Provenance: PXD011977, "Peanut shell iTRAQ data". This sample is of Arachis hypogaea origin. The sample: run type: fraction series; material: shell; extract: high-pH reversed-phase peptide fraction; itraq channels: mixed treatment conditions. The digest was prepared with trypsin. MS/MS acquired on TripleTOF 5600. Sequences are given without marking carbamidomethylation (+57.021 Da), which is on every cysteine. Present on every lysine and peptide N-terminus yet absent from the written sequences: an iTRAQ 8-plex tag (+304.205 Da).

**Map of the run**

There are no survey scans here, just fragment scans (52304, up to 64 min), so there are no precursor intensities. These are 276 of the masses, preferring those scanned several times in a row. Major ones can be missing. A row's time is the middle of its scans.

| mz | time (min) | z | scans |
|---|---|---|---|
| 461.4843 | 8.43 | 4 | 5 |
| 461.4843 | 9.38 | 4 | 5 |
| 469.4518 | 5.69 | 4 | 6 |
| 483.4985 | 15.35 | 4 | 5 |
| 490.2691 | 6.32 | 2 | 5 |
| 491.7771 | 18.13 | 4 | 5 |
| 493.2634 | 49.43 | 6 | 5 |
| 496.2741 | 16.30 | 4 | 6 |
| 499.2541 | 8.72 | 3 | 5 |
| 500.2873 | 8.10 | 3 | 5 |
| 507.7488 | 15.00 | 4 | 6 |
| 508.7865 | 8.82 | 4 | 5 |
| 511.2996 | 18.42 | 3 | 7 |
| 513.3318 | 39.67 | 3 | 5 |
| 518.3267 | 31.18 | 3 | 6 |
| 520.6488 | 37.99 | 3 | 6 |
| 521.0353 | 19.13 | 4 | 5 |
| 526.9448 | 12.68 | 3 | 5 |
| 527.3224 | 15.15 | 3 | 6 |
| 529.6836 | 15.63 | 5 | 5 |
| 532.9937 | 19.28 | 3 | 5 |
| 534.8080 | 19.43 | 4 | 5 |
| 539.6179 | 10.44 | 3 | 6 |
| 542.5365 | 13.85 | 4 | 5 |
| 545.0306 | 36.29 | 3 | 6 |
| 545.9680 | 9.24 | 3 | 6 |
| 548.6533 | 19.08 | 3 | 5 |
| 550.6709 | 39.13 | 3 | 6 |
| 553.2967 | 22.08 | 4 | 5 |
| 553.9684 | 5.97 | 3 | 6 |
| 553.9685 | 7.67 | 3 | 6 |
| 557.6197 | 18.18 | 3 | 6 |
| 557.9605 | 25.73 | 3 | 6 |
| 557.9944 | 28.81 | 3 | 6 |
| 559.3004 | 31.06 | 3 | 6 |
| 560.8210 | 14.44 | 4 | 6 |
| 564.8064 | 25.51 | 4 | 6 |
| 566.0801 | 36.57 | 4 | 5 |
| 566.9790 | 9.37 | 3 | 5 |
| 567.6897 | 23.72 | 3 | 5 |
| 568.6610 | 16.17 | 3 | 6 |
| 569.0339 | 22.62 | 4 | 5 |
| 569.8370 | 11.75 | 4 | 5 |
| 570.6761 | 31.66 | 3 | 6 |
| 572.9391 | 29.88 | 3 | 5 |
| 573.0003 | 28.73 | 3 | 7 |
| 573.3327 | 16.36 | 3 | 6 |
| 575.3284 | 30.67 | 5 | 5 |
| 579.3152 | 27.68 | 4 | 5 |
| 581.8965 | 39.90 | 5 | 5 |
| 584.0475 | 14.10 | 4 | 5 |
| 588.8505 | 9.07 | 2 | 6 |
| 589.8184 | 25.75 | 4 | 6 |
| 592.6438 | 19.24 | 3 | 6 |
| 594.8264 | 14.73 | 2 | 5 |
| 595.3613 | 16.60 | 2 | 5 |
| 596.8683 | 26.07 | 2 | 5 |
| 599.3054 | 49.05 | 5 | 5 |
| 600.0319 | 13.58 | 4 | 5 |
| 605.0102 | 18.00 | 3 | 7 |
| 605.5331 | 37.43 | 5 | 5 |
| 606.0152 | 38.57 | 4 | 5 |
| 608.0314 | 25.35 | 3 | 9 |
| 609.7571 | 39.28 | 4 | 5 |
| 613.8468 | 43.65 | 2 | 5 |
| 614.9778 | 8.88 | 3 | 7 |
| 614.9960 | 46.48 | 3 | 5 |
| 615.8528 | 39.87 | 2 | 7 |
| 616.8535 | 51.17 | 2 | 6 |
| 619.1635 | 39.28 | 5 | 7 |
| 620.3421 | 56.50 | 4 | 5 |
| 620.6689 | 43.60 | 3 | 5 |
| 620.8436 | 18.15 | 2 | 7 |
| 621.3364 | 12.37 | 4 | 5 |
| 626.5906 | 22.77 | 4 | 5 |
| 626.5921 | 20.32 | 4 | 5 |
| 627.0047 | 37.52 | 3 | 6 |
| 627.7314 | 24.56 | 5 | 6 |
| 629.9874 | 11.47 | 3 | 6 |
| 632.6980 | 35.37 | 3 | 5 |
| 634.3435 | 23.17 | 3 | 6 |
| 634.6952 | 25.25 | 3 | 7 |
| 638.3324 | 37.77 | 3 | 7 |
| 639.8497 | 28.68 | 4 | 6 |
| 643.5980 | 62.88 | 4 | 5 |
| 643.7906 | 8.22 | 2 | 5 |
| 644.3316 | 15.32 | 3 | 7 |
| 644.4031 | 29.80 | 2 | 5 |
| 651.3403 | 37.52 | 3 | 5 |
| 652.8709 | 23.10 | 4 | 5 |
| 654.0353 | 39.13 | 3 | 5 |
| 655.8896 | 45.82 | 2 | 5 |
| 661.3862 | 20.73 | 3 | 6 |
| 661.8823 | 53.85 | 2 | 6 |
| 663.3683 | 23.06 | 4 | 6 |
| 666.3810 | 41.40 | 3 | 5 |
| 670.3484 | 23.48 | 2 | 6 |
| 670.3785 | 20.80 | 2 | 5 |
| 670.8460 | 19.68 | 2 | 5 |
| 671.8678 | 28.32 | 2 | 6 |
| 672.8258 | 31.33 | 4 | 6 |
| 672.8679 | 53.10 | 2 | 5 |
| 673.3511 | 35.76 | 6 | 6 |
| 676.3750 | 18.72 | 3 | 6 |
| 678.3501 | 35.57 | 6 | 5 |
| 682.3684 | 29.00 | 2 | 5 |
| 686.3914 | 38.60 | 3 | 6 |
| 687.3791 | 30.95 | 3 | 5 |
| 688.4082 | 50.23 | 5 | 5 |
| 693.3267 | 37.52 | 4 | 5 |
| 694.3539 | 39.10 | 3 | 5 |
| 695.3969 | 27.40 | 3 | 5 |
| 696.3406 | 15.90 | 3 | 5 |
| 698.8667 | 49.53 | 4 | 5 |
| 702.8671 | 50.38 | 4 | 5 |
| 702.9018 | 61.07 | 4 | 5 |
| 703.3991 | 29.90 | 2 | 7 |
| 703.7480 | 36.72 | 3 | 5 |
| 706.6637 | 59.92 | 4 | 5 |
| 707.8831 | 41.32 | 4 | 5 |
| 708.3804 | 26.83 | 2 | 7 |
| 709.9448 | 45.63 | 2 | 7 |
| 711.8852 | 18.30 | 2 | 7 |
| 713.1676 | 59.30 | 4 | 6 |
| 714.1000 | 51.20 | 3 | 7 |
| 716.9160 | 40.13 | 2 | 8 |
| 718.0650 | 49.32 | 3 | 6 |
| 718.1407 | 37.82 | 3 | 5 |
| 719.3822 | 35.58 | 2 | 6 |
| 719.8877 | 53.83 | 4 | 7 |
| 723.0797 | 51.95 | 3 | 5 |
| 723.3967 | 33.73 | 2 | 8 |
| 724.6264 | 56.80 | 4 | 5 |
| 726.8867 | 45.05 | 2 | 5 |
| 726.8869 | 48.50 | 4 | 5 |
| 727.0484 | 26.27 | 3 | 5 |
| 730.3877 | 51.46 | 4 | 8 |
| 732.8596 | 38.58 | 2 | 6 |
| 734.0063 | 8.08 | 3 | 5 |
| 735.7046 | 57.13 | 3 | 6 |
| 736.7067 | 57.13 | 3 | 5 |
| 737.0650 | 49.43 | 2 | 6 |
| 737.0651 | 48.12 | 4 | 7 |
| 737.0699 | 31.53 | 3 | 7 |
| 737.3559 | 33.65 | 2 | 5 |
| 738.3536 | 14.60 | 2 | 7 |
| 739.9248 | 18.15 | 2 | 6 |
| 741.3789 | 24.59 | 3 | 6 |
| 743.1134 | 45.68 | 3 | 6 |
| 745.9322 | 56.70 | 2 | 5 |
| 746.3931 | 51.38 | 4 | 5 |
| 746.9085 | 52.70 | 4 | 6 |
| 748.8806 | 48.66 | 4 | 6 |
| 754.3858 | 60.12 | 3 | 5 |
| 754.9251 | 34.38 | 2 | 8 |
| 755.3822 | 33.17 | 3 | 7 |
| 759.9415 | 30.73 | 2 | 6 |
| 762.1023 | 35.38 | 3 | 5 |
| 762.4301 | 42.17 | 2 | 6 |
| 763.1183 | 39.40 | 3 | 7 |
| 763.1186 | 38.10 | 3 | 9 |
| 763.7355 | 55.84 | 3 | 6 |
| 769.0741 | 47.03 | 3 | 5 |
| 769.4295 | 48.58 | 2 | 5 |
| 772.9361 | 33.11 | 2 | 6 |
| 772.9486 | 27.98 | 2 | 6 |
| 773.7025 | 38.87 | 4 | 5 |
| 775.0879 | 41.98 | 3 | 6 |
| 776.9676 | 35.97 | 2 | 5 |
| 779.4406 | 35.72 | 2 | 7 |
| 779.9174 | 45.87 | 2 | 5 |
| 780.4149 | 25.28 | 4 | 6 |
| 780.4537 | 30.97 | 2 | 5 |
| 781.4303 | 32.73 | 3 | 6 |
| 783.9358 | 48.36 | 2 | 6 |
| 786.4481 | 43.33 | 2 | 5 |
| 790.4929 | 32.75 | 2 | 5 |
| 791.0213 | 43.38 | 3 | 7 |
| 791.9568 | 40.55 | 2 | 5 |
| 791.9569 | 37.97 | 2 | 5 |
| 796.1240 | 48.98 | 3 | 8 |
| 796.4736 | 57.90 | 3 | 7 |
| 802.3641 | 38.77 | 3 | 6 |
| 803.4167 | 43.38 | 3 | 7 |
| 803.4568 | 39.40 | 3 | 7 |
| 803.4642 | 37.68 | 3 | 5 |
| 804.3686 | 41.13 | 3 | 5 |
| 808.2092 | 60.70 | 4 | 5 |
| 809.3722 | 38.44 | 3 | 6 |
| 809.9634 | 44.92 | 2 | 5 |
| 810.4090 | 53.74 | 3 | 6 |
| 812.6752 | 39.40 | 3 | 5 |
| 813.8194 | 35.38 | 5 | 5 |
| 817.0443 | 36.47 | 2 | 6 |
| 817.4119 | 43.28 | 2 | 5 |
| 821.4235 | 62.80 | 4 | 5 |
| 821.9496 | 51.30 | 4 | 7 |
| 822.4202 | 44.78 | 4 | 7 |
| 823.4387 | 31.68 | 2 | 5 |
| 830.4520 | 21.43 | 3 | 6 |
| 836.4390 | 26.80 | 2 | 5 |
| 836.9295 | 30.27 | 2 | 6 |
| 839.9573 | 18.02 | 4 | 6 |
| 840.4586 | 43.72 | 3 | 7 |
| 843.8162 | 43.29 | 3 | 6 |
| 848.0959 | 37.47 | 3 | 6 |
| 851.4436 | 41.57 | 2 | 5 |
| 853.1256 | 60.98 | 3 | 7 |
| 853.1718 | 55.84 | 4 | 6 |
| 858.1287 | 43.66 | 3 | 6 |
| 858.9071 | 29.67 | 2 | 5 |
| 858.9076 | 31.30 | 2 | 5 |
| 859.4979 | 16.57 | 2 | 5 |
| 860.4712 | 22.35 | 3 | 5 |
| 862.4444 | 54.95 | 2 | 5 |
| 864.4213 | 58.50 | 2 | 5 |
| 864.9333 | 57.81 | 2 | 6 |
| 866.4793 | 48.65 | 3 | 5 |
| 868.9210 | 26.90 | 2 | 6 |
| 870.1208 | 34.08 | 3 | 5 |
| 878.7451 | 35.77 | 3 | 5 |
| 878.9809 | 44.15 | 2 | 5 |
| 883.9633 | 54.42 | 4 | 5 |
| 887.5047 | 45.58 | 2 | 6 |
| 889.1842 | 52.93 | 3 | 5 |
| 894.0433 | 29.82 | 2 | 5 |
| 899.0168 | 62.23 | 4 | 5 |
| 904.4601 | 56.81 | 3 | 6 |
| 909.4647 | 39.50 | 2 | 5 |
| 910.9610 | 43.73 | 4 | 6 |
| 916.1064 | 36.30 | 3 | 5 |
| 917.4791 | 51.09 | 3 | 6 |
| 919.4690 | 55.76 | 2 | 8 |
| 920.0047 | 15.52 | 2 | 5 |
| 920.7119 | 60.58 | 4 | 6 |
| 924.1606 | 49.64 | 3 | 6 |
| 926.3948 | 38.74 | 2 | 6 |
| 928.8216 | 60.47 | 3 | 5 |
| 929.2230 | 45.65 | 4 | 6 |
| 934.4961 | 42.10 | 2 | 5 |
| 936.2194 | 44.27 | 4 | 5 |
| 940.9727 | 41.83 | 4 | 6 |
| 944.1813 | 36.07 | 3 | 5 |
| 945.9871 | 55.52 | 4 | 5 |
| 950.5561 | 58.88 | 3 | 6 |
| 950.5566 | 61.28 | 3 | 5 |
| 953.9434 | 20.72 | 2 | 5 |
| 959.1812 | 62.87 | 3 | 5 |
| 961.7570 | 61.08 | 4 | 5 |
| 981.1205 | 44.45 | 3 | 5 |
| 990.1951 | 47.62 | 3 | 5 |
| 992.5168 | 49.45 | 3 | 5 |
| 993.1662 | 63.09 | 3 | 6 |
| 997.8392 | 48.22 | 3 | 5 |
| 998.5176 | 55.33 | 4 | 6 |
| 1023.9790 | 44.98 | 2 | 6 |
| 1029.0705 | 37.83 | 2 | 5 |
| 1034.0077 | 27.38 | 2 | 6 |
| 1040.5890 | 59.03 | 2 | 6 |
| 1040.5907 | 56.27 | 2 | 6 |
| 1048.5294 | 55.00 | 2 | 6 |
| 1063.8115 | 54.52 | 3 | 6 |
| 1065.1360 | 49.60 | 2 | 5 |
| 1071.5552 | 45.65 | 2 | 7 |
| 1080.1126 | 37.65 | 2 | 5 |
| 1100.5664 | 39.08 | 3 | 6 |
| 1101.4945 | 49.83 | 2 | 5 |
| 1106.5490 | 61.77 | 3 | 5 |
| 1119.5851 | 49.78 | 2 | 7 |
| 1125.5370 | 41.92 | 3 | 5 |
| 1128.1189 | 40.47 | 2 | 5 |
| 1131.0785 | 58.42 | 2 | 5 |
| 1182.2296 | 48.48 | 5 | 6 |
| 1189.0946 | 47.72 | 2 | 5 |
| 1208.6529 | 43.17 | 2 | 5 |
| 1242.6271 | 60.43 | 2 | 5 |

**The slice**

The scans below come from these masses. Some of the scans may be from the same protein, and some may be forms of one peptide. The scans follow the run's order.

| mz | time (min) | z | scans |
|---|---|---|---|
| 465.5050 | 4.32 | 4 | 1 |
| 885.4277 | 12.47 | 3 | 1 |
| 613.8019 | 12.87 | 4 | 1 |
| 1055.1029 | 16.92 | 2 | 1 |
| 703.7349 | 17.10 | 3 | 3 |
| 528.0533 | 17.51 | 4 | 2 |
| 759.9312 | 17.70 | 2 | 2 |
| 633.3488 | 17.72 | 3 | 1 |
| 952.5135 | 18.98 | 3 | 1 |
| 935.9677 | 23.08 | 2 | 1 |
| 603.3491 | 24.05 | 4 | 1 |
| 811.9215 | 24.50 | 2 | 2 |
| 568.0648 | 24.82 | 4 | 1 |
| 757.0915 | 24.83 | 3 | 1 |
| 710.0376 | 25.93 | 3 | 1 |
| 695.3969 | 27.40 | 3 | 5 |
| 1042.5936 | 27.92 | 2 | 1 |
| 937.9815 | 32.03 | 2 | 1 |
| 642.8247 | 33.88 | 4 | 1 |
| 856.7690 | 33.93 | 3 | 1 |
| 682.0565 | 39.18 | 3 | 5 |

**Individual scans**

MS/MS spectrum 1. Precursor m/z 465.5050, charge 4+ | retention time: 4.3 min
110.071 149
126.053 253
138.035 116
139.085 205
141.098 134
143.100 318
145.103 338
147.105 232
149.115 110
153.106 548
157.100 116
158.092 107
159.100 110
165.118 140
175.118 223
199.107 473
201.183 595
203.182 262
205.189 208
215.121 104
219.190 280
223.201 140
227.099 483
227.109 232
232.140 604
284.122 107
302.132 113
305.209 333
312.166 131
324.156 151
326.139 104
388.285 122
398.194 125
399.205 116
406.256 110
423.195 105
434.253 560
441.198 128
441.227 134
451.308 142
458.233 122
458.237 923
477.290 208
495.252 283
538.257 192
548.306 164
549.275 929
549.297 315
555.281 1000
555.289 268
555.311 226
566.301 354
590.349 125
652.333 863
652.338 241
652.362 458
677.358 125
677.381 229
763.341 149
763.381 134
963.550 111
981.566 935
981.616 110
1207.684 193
Fragment ions:
  175.118 y1
  232.140 y2
  458.237 y4
  555.289 y5
  652.338 y6
  434.253 b1
  549.275 b2
  981.566 b3
  1207.684 b5
  158.092 y1-NH3
  538.257 y5-NH3
  763.381 y7-H2O
  963.550 b3-H2O
  406.256 a1
  284.122 int(PEG)
  324.156 int(PEP)
  305.209 intact tag
Peptide candidates:
1) EDKPEPPPEGR, probability 0.99
From: L-ascorbate peroxidase (Ahy_A03g016822, A0A445E4E5)

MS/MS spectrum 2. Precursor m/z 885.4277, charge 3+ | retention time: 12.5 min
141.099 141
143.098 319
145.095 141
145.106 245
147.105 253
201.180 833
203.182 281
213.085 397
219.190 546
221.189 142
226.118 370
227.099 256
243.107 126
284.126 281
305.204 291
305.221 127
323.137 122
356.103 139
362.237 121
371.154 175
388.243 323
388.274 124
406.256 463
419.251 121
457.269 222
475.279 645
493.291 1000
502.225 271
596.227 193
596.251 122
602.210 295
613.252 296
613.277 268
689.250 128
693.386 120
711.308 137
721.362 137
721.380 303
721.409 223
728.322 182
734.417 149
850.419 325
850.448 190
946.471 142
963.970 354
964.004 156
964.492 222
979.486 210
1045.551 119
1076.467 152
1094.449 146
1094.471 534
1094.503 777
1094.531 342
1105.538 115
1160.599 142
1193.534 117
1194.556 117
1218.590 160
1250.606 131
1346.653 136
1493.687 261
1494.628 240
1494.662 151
Fragment ions:
  728.322 y7
  1160.599 y8
  406.256 b1
  493.291 b2
  721.380 b4
  850.419 b5
  979.486 b6
  1094.503 b7
  1250.606 b9
  1494.662 b11
  963.970 b12++
  1105.538 b15++
  226.118 y2-H2O
  227.099 y2-NH3
  613.252 y6-H2O
  711.308 y7-NH3
  475.279 b2-H2O
  1076.467 b7-H2O
  693.386 a4
  371.154 int(PDAS)
  602.210 int(PMEED)
Peptide candidates:
1) TSPMEEDVGEDKPDASNQP, probability 0.99
From: Heat shock 70 kDa protein (Ahy_A01g004742, A0A445EWY8)

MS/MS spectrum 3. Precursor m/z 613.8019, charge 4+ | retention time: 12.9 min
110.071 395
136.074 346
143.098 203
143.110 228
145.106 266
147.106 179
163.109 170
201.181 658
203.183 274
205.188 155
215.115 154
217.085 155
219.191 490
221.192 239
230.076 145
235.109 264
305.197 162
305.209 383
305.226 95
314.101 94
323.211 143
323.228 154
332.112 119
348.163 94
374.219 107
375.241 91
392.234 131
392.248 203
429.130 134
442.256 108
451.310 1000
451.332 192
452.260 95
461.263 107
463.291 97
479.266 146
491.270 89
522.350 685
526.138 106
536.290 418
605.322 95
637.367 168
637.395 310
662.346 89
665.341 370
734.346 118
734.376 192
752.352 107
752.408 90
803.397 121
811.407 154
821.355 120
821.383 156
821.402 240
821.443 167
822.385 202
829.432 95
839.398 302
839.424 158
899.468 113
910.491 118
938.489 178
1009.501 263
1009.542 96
Fragment ions:
  451.310 y1
  522.350 y2
  637.367 y3
  899.468 y5
  392.248 b1
  479.266 b2
  536.290 b3
  665.341 b4
  752.352 b5
  839.398 b6
  938.489 b7
  1009.501 b8
  461.263 b2-H2O
  734.376 b5-H2O
  821.402 b6-H2O
  811.407 a6
  305.209 intact tag
Peptide candidates:
1) SSGESSVAVDNSEDFDAK, probability 0.99
From: 4-hydroxy-3-methylbut-2-enyl diphosphate reductase (Ahy_B03g068148, A0A445A8U5)

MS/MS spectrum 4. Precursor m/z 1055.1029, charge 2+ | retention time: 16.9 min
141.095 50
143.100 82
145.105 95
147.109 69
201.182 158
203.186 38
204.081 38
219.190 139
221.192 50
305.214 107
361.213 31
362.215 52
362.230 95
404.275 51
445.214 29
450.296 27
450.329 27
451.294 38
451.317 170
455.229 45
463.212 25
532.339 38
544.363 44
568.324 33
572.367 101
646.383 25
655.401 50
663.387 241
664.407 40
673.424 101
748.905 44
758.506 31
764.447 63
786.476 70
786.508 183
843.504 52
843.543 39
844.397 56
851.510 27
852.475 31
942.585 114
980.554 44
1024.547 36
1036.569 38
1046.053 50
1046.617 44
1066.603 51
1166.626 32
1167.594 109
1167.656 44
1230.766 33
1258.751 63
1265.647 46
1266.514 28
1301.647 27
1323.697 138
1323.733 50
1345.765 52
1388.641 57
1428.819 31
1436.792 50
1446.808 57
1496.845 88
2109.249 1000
Fragment ions:
  451.317 y1
  663.387 y3
  764.447 y4
  1167.594 y9
  1323.697 y11
  1436.792 y12
  362.230 b1
  572.367 b3
  673.424 b4
  786.508 b5
  942.585 b7
  1258.751 b11
  1345.765 b12
  1446.808 b13
  646.383 y3-NH3
  655.401 b4-H2O
  1428.819 b13-H2O
  758.506 a5
  305.214 intact tag
Peptide candidates:
1) GPITIGVTSGASTPDK, probability 0.99
From: 4-hydroxy-3-methylbut-2-enyl diphosphate reductase (Ahy_B03g068148, A0A445A8U5)

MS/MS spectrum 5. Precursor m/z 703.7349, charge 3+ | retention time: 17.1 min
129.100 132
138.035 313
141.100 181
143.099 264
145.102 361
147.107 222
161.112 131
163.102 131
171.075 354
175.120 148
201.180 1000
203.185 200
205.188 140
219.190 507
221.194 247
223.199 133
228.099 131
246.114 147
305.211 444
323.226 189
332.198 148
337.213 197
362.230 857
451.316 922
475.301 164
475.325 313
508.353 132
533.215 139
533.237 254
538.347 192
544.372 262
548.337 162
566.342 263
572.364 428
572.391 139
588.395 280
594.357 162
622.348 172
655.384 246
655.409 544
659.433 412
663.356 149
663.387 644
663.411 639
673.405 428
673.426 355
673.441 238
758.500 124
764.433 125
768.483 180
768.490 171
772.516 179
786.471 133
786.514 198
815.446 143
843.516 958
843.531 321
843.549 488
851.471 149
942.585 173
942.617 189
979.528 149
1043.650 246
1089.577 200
Same neutral mass as scan 4, in a different charge state and at about the same time. Recurring here: scan 4's b1, b3, b4, b5, b7, y1, y3 and y4.
Fragment ions:
  451.316 y1
  566.342 y2
  663.387 y3
  332.198 y3++
  764.433 y4
  851.471 y5
  979.528 y7
  362.230 b1
  572.364 b3
  673.426 b4
  786.514 b5
  843.531 b6
  942.585 b7
  1043.650 b8
  548.337 y2-H2O
  655.409 b4-H2O
  768.490 b5-H2O
  544.372 a3
  758.500 a5
  305.211 intact tag
Peptide candidates:
1) GPITIGVTSGASTPDK, probability 0.99
From: 4-hydroxy-3-methylbut-2-enyl diphosphate reductase (Ahy_B03g068148, A0A445A8U5)

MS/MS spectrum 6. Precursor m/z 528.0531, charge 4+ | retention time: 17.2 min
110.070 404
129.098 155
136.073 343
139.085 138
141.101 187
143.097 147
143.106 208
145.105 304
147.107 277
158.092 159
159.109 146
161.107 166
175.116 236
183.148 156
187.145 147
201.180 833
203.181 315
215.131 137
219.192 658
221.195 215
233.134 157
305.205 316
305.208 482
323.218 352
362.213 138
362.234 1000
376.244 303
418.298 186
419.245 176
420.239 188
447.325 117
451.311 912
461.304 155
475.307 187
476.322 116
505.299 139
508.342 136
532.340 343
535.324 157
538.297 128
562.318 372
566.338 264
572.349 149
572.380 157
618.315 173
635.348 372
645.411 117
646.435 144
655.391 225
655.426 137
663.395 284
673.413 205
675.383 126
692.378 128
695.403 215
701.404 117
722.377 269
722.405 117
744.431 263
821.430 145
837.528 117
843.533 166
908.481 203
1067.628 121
The same neutral mass as scan 5, at another charge and at about the same time. Shared peaks include scan 5's b1, b4, b6, y1, y2 and y3.
Fragment ions:
  451.311 y1
  566.338 y2
  663.395 y3
  362.234 b1
  572.380 b3
  673.413 b4
  843.533 b6
Peptide candidates:
1) GPITIGVTSGASTPDK, probability 0.90
From: 4-hydroxy-3-methylbut-2-enyl diphosphate reductase (Ahy_B03g068148, A0A445A8U5)

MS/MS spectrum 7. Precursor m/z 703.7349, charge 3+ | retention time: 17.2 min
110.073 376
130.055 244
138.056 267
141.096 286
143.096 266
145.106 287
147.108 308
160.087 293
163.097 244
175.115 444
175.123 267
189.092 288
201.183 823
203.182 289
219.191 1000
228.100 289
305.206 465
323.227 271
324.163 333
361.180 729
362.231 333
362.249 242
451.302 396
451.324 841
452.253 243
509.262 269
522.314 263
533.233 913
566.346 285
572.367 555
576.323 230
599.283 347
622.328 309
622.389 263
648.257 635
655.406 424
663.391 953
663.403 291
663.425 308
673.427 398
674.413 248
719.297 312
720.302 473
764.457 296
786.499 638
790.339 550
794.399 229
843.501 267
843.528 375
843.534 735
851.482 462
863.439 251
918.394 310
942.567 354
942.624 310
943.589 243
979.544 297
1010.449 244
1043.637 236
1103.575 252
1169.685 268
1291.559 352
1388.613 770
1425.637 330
The same precursor as scan 5 and at about the same time. Shared peaks include that scan's b5, b6, b8, y1, y2, y3, y5 and y7.
Fragment ions:
  451.324 y1
  566.346 y2
  663.403 y3
  764.457 y4
  851.482 y5
  979.544 y7
  362.231 b1
  572.367 b3
  673.427 b4
  786.499 b5
  843.528 b6
  1043.637 b8
  655.406 b4-H2O
  1169.685 b10-H2O
Peptide candidates:
1) GPITIGVTSGASTPDK, probability 0.99
From: 4-hydroxy-3-methylbut-2-enyl diphosphate reductase (Ahy_B03g068148, A0A445A8U5)

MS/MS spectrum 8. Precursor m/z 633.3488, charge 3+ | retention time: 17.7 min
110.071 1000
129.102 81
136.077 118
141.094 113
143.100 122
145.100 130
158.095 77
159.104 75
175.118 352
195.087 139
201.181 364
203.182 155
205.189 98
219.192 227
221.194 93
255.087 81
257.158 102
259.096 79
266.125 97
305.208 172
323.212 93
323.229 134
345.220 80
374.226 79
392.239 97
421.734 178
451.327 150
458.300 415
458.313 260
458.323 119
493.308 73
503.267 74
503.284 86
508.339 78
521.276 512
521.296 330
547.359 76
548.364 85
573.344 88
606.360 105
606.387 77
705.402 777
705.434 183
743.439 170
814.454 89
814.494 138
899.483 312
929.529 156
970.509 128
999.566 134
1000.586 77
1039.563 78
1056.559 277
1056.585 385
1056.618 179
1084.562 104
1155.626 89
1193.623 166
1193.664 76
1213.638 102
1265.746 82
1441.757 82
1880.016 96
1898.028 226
Fragment ions:
  175.118 y1
  345.220 y3
  458.313 y4
  573.344 y5
  743.439 y7
  814.494 y8
  999.566 y10
  1056.585 y11
  1193.623 y12
  392.239 b1
  521.296 b2
  705.402 b4
  421.734 b5++
  899.483 b6
  970.509 b7
  1084.562 b8
  1155.626 b9
  158.095 y1-NH3
  257.158 y2-NH3
  1039.563 y11-NH3
  503.284 b2-H2O
  606.387 a3
  1898.028 precursor
  195.087 int(HG)
  266.125 int(AHG)
  110.071 imm H
  305.208 intact tag
Peptide candidates:
1) SELAHGANAGLDIAVR, probability 0.99
From: L-ascorbate peroxidase (Ahy_A03g016822, A0A445E4E5)

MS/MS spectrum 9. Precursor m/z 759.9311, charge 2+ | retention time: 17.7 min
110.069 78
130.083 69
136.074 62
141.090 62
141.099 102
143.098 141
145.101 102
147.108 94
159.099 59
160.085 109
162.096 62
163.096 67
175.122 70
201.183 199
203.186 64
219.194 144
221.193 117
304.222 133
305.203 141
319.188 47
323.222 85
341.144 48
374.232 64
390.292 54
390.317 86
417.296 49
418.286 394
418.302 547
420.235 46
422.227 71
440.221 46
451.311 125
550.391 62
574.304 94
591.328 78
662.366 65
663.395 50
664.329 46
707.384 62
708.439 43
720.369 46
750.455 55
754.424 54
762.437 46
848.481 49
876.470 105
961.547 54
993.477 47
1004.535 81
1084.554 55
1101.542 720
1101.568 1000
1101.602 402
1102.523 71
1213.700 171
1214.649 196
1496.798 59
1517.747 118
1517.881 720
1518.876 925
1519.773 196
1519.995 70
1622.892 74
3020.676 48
Fragment ions:
  175.122 y1
  591.328 y5
  662.366 y6
  876.470 y8
  1004.535 y9
  1101.568 y10
  418.302 b1
  420.235 y3-NH3
  574.304 y5-NH3
  1084.554 y10-NH3
  1518.876 precursor
  440.221 int(PQDV)
  136.074 imm Y
Peptide candidates:
1) IPQDVAPGVYR, probability 0.85
2) something else, probability 0.15
From: Neutral ceramidase (Ahy_A07g031091, A0A445C2T4)

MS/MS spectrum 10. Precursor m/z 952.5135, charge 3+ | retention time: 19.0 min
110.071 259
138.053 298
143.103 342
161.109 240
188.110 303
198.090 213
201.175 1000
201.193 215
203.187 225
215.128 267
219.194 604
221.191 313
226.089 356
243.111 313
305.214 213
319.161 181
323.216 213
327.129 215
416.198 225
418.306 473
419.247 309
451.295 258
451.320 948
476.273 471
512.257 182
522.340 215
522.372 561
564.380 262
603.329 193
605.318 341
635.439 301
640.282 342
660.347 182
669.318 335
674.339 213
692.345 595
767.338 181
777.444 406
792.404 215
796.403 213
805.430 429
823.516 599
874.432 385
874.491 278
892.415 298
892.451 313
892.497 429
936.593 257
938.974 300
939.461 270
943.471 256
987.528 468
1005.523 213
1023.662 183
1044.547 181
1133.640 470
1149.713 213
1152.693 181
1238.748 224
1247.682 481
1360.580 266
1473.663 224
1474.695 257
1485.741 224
Fragment ions:
  451.320 y1
  635.439 y3
  823.516 y5
  936.593 y6
  1238.748 y9
  476.273 b2
  605.318 b3
  692.345 b4
  805.430 b5
  892.451 b6
  674.339 b4-H2O
  987.528 b7-H2O
Peptide candidates:
1) GNESLSIQNQNQSQSLSTLAK, probability 0.99
From: Alpha-ketoglutarate-dependent dioxygenase AlkB-like domain-containing protein (Ahy_B03g061942, A0A444ZST5)

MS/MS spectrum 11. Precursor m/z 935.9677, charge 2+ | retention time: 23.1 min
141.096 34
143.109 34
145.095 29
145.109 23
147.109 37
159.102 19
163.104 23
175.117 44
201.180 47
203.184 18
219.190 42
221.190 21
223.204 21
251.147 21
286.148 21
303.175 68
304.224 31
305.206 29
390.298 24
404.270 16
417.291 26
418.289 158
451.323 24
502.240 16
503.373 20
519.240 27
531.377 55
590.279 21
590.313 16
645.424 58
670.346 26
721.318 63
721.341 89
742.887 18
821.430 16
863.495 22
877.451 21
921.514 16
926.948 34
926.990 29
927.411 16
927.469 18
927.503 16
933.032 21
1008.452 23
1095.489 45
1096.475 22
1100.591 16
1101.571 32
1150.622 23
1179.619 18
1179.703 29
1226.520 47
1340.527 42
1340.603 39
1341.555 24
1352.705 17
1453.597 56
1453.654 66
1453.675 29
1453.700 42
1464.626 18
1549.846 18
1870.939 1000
Fragment ions:
  175.117 y1
  303.175 y2
  590.279 y5
  721.341 y6
  1008.452 y9
  1095.489 y10
  1226.520 y11
  1453.654 y13
  418.289 b1
  531.377 b2
  645.424 b3
  863.495 b5
  1150.622 b8
  1352.705 b10
  286.148 y2-NH3
  390.298 a1
  926.948 precursor-H2O++
  927.469 precursor-NH3++
  1870.939 precursor
Peptide candidates:
1) LINMSTADMASEQR, probability 0.99
From: Transcription elongation factor (Ahy_A10g048876, A0A445B626)

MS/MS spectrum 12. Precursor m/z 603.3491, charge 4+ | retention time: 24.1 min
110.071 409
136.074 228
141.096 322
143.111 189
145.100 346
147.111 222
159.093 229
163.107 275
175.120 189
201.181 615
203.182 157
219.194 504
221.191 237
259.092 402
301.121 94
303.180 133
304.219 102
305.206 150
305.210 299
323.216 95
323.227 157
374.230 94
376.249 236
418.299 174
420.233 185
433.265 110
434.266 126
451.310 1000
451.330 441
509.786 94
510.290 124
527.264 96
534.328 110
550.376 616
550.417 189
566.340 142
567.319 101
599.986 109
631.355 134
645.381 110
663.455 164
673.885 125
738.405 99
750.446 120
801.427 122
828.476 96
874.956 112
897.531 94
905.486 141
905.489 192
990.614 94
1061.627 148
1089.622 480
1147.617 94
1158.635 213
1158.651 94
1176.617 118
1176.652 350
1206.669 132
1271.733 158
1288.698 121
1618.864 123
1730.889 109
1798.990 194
Fragment ions:
  451.310 y1
  550.376 y2
  663.455 y3
  420.233 b1
  905.489 b5
  509.786 b6++
  1089.622 b7
  1176.652 b8
  645.381 b9++
  673.885 b10++
  1618.864 b13
  1158.635 b8-H2O
  1271.733 b9-H2O
  801.427 b13-NH3++
  1730.889 b14-NH3
  305.210 intact tag
Peptide candidates:
1) DRETVLASLGTGNELVK, probability 0.99
From: Pseudouridine synthase I TruA alpha/beta domain-containing protein (Ahy_B01g055209, A0A445AVI6)

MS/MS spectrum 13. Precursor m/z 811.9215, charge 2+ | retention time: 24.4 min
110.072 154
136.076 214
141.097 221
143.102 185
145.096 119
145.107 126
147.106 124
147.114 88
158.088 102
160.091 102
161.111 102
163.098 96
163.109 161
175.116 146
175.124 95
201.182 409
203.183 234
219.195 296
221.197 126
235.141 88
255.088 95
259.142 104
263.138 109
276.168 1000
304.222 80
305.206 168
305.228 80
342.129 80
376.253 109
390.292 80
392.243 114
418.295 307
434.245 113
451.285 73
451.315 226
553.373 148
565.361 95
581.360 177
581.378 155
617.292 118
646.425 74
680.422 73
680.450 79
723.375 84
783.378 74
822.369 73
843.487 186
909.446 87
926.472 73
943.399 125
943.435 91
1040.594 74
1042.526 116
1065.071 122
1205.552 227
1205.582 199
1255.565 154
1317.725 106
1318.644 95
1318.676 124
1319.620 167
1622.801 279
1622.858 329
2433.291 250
Fragment ions:
  175.116 y1
  276.168 y2
  617.292 y5
  943.399 y7
  1205.552 y9
  418.295 b1
  581.360 b2
  680.422 b3
  843.487 b4
  259.142 y2-NH3
  553.373 a2
  342.129 int(PED)
  136.076 imm Y
Peptide candidates:
1) LYVYYPEDTR, probability 0.99
From: Calmodulin-binding protein 60 B (Ahy_B01g055097, A0A445AV84)

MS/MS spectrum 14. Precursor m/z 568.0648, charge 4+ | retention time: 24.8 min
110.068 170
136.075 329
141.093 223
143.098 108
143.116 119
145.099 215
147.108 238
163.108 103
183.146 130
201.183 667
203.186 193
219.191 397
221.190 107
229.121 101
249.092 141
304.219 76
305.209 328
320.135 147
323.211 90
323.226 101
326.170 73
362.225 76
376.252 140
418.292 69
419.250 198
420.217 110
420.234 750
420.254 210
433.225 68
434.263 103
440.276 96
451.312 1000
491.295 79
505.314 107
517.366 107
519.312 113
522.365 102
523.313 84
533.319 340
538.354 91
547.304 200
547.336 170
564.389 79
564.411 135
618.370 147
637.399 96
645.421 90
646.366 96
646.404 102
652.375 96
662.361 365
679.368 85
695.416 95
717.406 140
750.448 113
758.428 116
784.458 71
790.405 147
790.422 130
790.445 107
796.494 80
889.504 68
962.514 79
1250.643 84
Fragment ions:
  451.312 y1
  564.411 y2
  796.494 y4
  420.234 b1
  533.319 b2
  662.361 b3
  790.422 b4
  889.504 b5
  440.276 y5-H2O++
  305.209 intact tag
Peptide candidates:
1) DLEQVGIANQTTMLK, probability 0.90
From: 4-hydroxy-3-methylbut-2-enyl diphosphate reductase (Ahy_B03g068148, A0A445A8U5)

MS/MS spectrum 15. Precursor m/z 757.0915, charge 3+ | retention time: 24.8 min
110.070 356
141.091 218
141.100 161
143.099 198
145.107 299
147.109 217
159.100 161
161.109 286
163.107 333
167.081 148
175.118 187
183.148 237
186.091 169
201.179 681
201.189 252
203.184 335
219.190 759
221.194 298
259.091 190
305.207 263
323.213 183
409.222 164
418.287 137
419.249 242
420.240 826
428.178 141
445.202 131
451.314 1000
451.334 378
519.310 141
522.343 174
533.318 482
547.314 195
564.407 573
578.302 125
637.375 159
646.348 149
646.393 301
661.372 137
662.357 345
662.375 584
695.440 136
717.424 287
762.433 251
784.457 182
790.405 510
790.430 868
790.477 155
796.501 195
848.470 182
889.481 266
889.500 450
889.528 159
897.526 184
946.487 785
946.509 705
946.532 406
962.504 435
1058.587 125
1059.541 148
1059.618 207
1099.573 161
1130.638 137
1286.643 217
Same neutral mass as scan 14, in a different charge state and at about the same time. Recurring here: that scan's b1, b2, b3, b4, b5, y1, y2 and y4.
Fragment ions:
  451.314 y1
  564.407 y2
  695.440 y3
  796.501 y4
  897.526 y5
  420.240 b1
  533.318 b2
  662.375 b3
  790.430 b4
  889.500 b5
  946.509 b6
  1059.618 b7
  1130.638 b8
  762.433 a4
  445.202 int(NQTT)
Peptide candidates:
1) DLEQVGIANQTTMLK, probability 0.99
From: 4-hydroxy-3-methylbut-2-enyl diphosphate reductase (Ahy_B03g068148, A0A445A8U5)

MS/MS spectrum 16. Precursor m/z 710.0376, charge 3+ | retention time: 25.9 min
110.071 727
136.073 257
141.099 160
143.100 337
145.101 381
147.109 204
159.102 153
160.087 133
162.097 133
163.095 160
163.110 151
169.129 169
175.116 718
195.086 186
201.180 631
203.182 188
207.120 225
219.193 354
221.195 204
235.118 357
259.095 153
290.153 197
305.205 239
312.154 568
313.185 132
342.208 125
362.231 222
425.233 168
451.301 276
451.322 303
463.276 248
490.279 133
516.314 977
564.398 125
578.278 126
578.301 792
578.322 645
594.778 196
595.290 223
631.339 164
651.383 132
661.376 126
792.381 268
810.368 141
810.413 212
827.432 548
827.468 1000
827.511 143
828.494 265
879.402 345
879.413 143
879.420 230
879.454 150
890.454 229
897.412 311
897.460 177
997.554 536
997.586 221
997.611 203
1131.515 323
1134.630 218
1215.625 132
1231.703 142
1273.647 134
Fragment ions:
  175.116 y1
  516.314 y4
  631.339 y5
  827.468 y7
  997.554 y9
  1134.630 y10
  1231.703 y11
  362.231 b1
  463.276 b2
  578.301 b3
  810.413 b5
  897.412 b6
  1131.515 b8
  594.778 b9++
  490.279 y9-H2O++
  792.381 b5-H2O
  879.420 b6-H2O
  312.154 int(PVD)
  425.233 int(IPVD)
  110.071 imm H
Peptide candidates:
1) GTDMTSPHGIPVDLLDR, probability 0.99
From: RuvB-like helicase (Ahy_B09g094897, A0A444XCD3)

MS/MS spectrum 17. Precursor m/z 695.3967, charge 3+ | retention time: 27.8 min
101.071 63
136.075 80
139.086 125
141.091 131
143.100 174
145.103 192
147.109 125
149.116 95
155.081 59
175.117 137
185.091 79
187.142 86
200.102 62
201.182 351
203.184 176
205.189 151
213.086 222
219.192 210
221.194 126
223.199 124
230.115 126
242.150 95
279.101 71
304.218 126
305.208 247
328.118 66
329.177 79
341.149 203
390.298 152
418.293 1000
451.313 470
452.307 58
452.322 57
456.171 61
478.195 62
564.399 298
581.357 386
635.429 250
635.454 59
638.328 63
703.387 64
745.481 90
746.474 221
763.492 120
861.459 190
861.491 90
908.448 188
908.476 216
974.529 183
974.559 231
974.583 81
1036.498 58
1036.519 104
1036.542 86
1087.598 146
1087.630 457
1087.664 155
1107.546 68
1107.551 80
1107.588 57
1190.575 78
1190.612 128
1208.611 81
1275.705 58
Fragment ions:
  451.313 y1
  564.399 y2
  635.429 y3
  763.492 y4
  418.293 b1
  581.357 b2
  908.476 b5
  1036.519 b6
  1107.551 b7
  1208.611 b8
  745.481 y4-H2O
  746.474 y4-NH3
  1190.612 b8-H2O
  390.298 a1
  456.171 int(DPDQ)
  101.071 imm Q
  136.075 imm Y
  305.208 intact tag
Peptide candidates:
1) IYDPDQATLQALK, probability 0.99
From: glucan endo-1,3-beta-D-glucosidase (Ahy_B03g067659, A0A445A7E3)

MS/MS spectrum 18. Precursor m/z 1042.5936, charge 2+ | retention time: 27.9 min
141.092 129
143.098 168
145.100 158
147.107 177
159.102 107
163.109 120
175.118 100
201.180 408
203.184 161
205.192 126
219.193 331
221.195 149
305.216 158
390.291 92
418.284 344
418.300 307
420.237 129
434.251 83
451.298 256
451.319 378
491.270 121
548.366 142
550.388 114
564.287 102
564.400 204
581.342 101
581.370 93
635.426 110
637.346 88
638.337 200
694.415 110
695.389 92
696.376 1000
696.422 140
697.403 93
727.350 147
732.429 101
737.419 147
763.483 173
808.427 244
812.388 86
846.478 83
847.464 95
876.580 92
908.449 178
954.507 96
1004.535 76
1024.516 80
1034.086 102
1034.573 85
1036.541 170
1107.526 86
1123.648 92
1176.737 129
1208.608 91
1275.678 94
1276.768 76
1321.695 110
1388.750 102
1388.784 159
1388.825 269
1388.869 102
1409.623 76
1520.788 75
The same neutral mass as scan 17, in a different charge state and at about the same time. Recurring here: scan 17's b1, b2, b6, b8, y1, y2 and y4.
Fragment ions:
  451.319 y1
  564.400 y2
  763.483 y4
  876.580 y5
  1176.737 y8
  1388.825 y10
  418.300 b1
  581.370 b2
  696.376 b3
  908.449 b5
  1036.541 b6
  1208.608 b8
  1321.695 b9
  1520.788 b11
  1034.086 precursor-NH3++
Peptide candidates:
1) IYDPDQATLQALK, probability 0.99
From: glucan endo-1,3-beta-D-glucosidase (Ahy_B03g067659, A0A445A7E3)

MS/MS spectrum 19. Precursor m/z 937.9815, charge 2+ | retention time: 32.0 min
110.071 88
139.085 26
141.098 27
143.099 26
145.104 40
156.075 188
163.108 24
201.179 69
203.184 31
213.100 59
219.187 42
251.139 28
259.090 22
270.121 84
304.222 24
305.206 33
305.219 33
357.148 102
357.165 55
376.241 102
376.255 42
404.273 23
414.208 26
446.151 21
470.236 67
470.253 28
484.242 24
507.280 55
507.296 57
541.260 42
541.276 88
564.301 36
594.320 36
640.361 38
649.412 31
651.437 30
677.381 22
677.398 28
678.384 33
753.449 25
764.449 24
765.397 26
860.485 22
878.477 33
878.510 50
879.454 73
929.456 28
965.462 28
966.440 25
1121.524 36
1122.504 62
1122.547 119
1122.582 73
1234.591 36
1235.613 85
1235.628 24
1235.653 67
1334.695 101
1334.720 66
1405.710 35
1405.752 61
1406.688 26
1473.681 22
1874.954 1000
Fragment ions:
  156.075 y1
  213.100 y2
  270.121 y3
  357.148 y4
  470.236 y5
  541.276 y6
  376.255 b1
  507.296 b2
  564.301 b3
  677.398 b4
  879.454 b6
  1122.547 b8
  1235.628 b9
  1334.695 b10
  1405.710 b11
  929.456 precursor-NH3++
  1874.954 precursor
  446.151 int(SDQD)
  110.071 imm H
Peptide candidates:
1) AMGLSDQDIVALSGGH, probability 0.99
From: L-ascorbate peroxidase (Ahy_A03g016822, A0A445E4E5)

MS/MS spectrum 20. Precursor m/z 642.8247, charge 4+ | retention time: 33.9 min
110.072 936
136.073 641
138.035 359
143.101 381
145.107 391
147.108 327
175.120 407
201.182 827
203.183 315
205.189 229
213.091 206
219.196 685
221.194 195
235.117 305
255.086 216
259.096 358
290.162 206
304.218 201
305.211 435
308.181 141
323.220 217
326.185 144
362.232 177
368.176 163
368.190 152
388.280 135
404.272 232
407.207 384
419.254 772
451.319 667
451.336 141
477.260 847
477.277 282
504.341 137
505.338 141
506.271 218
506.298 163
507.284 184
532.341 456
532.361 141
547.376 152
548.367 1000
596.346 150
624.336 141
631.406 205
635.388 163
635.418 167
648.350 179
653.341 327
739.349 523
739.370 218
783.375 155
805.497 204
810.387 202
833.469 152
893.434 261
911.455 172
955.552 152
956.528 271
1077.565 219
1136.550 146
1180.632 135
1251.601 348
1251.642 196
Fragment ions:
  175.120 y1
  407.207 y3
  506.271 y4
  653.341 y5
  1251.601 y11
  362.232 b1
  477.260 b2
  624.336 b3
  739.349 b4
  810.387 b5
  911.455 b6
  1180.632 b9
  1136.550 y10-H2O
  893.434 b6-H2O
  596.346 a3
  110.072 imm H
  305.211 intact tag
Peptide candidates:
1) GDFDATVGIHPTAAEEFVTMR, probability 0.99
From: Glutathione reductase (Ahy_A06g026393, A0A445CKD7)

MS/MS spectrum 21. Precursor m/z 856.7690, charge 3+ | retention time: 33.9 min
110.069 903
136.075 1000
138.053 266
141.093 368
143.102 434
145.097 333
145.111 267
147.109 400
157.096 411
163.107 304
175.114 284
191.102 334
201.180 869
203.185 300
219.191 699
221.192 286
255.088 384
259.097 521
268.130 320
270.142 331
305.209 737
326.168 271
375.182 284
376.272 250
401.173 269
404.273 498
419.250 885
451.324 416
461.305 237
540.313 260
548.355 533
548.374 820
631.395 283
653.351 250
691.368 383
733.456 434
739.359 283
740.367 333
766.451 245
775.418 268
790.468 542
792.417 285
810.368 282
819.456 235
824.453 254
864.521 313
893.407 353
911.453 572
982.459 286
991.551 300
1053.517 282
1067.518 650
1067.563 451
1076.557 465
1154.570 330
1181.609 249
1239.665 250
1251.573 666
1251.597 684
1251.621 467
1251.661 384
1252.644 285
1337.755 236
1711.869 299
Same neutral mass as scan 20, at another charge and at about the same time. The peaks in common include that scan's b4, b6, y5 and y11.
Fragment ions:
  653.351 y5
  982.459 y8
  1053.517 y9
  1154.570 y10
  1251.597 y11
  739.359 b4
  911.453 b6
  1067.518 b8
  893.407 y7-H2O
  110.069 imm H
Peptide candidates:
1) GDFDATVGIHPTAAEEFVTMR, probability 0.90
From: Glutathione reductase (Ahy_A06g026393, A0A445CKD7)

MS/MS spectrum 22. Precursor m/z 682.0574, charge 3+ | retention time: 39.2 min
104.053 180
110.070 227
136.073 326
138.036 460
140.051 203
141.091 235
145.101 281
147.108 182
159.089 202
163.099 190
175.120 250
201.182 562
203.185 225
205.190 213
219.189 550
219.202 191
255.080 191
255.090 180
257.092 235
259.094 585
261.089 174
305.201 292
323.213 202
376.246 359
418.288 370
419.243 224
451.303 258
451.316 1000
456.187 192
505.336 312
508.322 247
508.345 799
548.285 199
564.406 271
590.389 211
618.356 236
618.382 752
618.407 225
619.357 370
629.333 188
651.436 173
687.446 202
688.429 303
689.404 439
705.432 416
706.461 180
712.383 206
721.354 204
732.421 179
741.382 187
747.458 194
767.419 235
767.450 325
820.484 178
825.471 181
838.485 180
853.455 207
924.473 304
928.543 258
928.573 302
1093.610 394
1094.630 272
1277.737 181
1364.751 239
Fragment ions:
  451.316 y1
  508.345 y2
  767.450 y4
  838.485 y5
  505.336 b2
  618.407 b3
  705.432 b4
  1093.610 b8
  1277.737 b10
  618.382 y3-H2O
  687.446 b4-H2O
  928.543 b7-H2O
  104.053 imm M
Peptide candidates:
1) LSLSPGSFLAMQGK, probability 0.99
From: Alpha-ketoglutarate-dependent dioxygenase AlkB-like domain-containing protein (Ahy_B03g061942, A0A444ZST5)

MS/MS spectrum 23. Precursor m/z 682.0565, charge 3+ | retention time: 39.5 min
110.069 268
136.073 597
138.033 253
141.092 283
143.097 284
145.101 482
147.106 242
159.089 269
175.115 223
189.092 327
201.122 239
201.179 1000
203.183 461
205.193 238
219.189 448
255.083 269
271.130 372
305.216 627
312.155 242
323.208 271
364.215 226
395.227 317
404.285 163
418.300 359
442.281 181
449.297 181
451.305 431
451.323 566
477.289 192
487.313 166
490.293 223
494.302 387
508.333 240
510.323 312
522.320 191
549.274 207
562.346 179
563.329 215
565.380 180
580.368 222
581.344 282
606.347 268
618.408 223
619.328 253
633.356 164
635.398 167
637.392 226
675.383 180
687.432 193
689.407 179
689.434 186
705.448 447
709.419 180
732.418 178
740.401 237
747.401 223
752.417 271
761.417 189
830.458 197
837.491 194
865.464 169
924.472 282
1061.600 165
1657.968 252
The same precursor as scan 22 and at about the same time. The peaks in common include scan 22's b3, b4, y1 and y2.
Fragment ions:
  451.323 y1
  508.333 y2
  418.300 b1
  618.408 b3
  705.448 b4
  761.417 y12-H2O++
  487.313 b2-H2O
  687.432 b4-H2O
  305.216 intact tag
Peptide candidates:
1) LSLSPGSFLAMQGK, probability 0.90
From: Alpha-ketoglutarate-dependent dioxygenase AlkB-like domain-containing protein (Ahy_B03g061942, A0A444ZST5)

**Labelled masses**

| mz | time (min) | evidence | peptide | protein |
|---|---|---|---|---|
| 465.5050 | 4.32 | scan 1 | EDKPEPPPEGR | L-ascorbate peroxidase (A0A445E4E5) |
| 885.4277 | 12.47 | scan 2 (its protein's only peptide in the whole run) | TSPMEEDVGEDKPDASNQP | Heat shock 70 kDa protein (A0A445EWY8) (rests on one peptide) |
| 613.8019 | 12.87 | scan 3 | SSGESSVAVDNSEDFDAK | 4-hydroxy-3-methylbut-2-enyl diphosphate reductase (A0A445A8U5) |
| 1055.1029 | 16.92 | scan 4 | GPITIGVTSGASTPDK | 4-hydroxy-3-methylbut-2-enyl diphosphate reductase (A0A445A8U5) |
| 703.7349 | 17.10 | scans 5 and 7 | GPITIGVTSGASTPDK | 4-hydroxy-3-methylbut-2-enyl diphosphate reductase (A0A445A8U5) |
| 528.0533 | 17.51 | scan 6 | GPITIGVTSGASTPDK | 4-hydroxy-3-methylbut-2-enyl diphosphate reductase (A0A445A8U5) |
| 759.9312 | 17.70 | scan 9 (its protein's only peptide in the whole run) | IPQDVAPGVYR | Neutral ceramidase (A0A445C2T4) (rests on one peptide) |
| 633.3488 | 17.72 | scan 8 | SELAHGANAGLDIAVR | L-ascorbate peroxidase (A0A445E4E5) |
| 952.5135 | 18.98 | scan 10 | GNESLSIQNQNQSQSLSTLAK | Alpha-ketoglutarate-dependent dioxygenase AlkB-like domain-containing protein (A0A444ZST5) |
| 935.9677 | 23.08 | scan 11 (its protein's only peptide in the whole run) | LINMSTADMASEQR | Transcription elongation factor (A0A445B626) (rests on one peptide) |
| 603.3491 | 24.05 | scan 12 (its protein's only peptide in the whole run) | DRETVLASLGTGNELVK | Pseudouridine synthase I TruA alpha/beta domain-containing protein (A0A445AVI6) (rests on one peptide) |
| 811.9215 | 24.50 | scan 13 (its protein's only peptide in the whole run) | LYVYYPEDTR | Calmodulin-binding protein 60 B (A0A445AV84) (rests on one peptide) |
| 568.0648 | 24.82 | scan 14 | DLEQVGIANQTTMLK | 4-hydroxy-3-methylbut-2-enyl diphosphate reductase (A0A445A8U5) |
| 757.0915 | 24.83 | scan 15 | DLEQVGIANQTTMLK | 4-hydroxy-3-methylbut-2-enyl diphosphate reductase (A0A445A8U5) |
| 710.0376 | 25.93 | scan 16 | GTDMTSPHGIPVDLLDR | RuvB-like helicase (A0A444XCD3) |
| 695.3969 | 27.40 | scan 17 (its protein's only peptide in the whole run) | IYDPDQATLQALK | glucan endo-1,3-beta-D-glucosidase (A0A445A7E3) (rests on one peptide) |
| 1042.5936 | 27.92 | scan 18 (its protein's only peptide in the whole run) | IYDPDQATLQALK | glucan endo-1,3-beta-D-glucosidase (A0A445A7E3) (rests on one peptide) |
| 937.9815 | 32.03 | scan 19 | AMGLSDQDIVALSGGH | L-ascorbate peroxidase (A0A445E4E5) |
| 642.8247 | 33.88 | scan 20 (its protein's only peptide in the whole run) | GDFDATVGIHPTAAEEFVTMR | Glutathione reductase (A0A445CKD7) (rests on one peptide) |
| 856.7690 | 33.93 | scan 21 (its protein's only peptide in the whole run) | GDFDATVGIHPTAAEEFVTMR | Glutathione reductase (A0A445CKD7) (rests on one peptide) |
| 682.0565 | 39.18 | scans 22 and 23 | LSLSPGSFLAMQGK | Alpha-ketoglutarate-dependent dioxygenase AlkB-like domain-containing protein (A0A444ZST5) |

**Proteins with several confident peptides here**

- Scans 1, 8 and 19: 3 peptides of L-ascorbate peroxidase (Ahy_A03g016822, A0A445E4E5). These scans cover residues 64-79, 120-130 and 148-163 of its 357 residues.
- Scans 3, 4, 5, 6, 7, 14 and 15: 3 peptides of 4-hydroxy-3-methylbut-2-enyl diphosphate reductase (Ahy_B03g068148, A0A445A8U5). These scans cover residues 40-57, 299-313 and 427-442 of its 861 residues.
- Scans 10, 22 and 23: 2 peptides of Alpha-ketoglutarate-dependent dioxygenase AlkB-like domain-containing protein (Ahy_B03g061942, A0A444ZST5). These scans cover residues 250-270 and 447-460 of its 679 residues.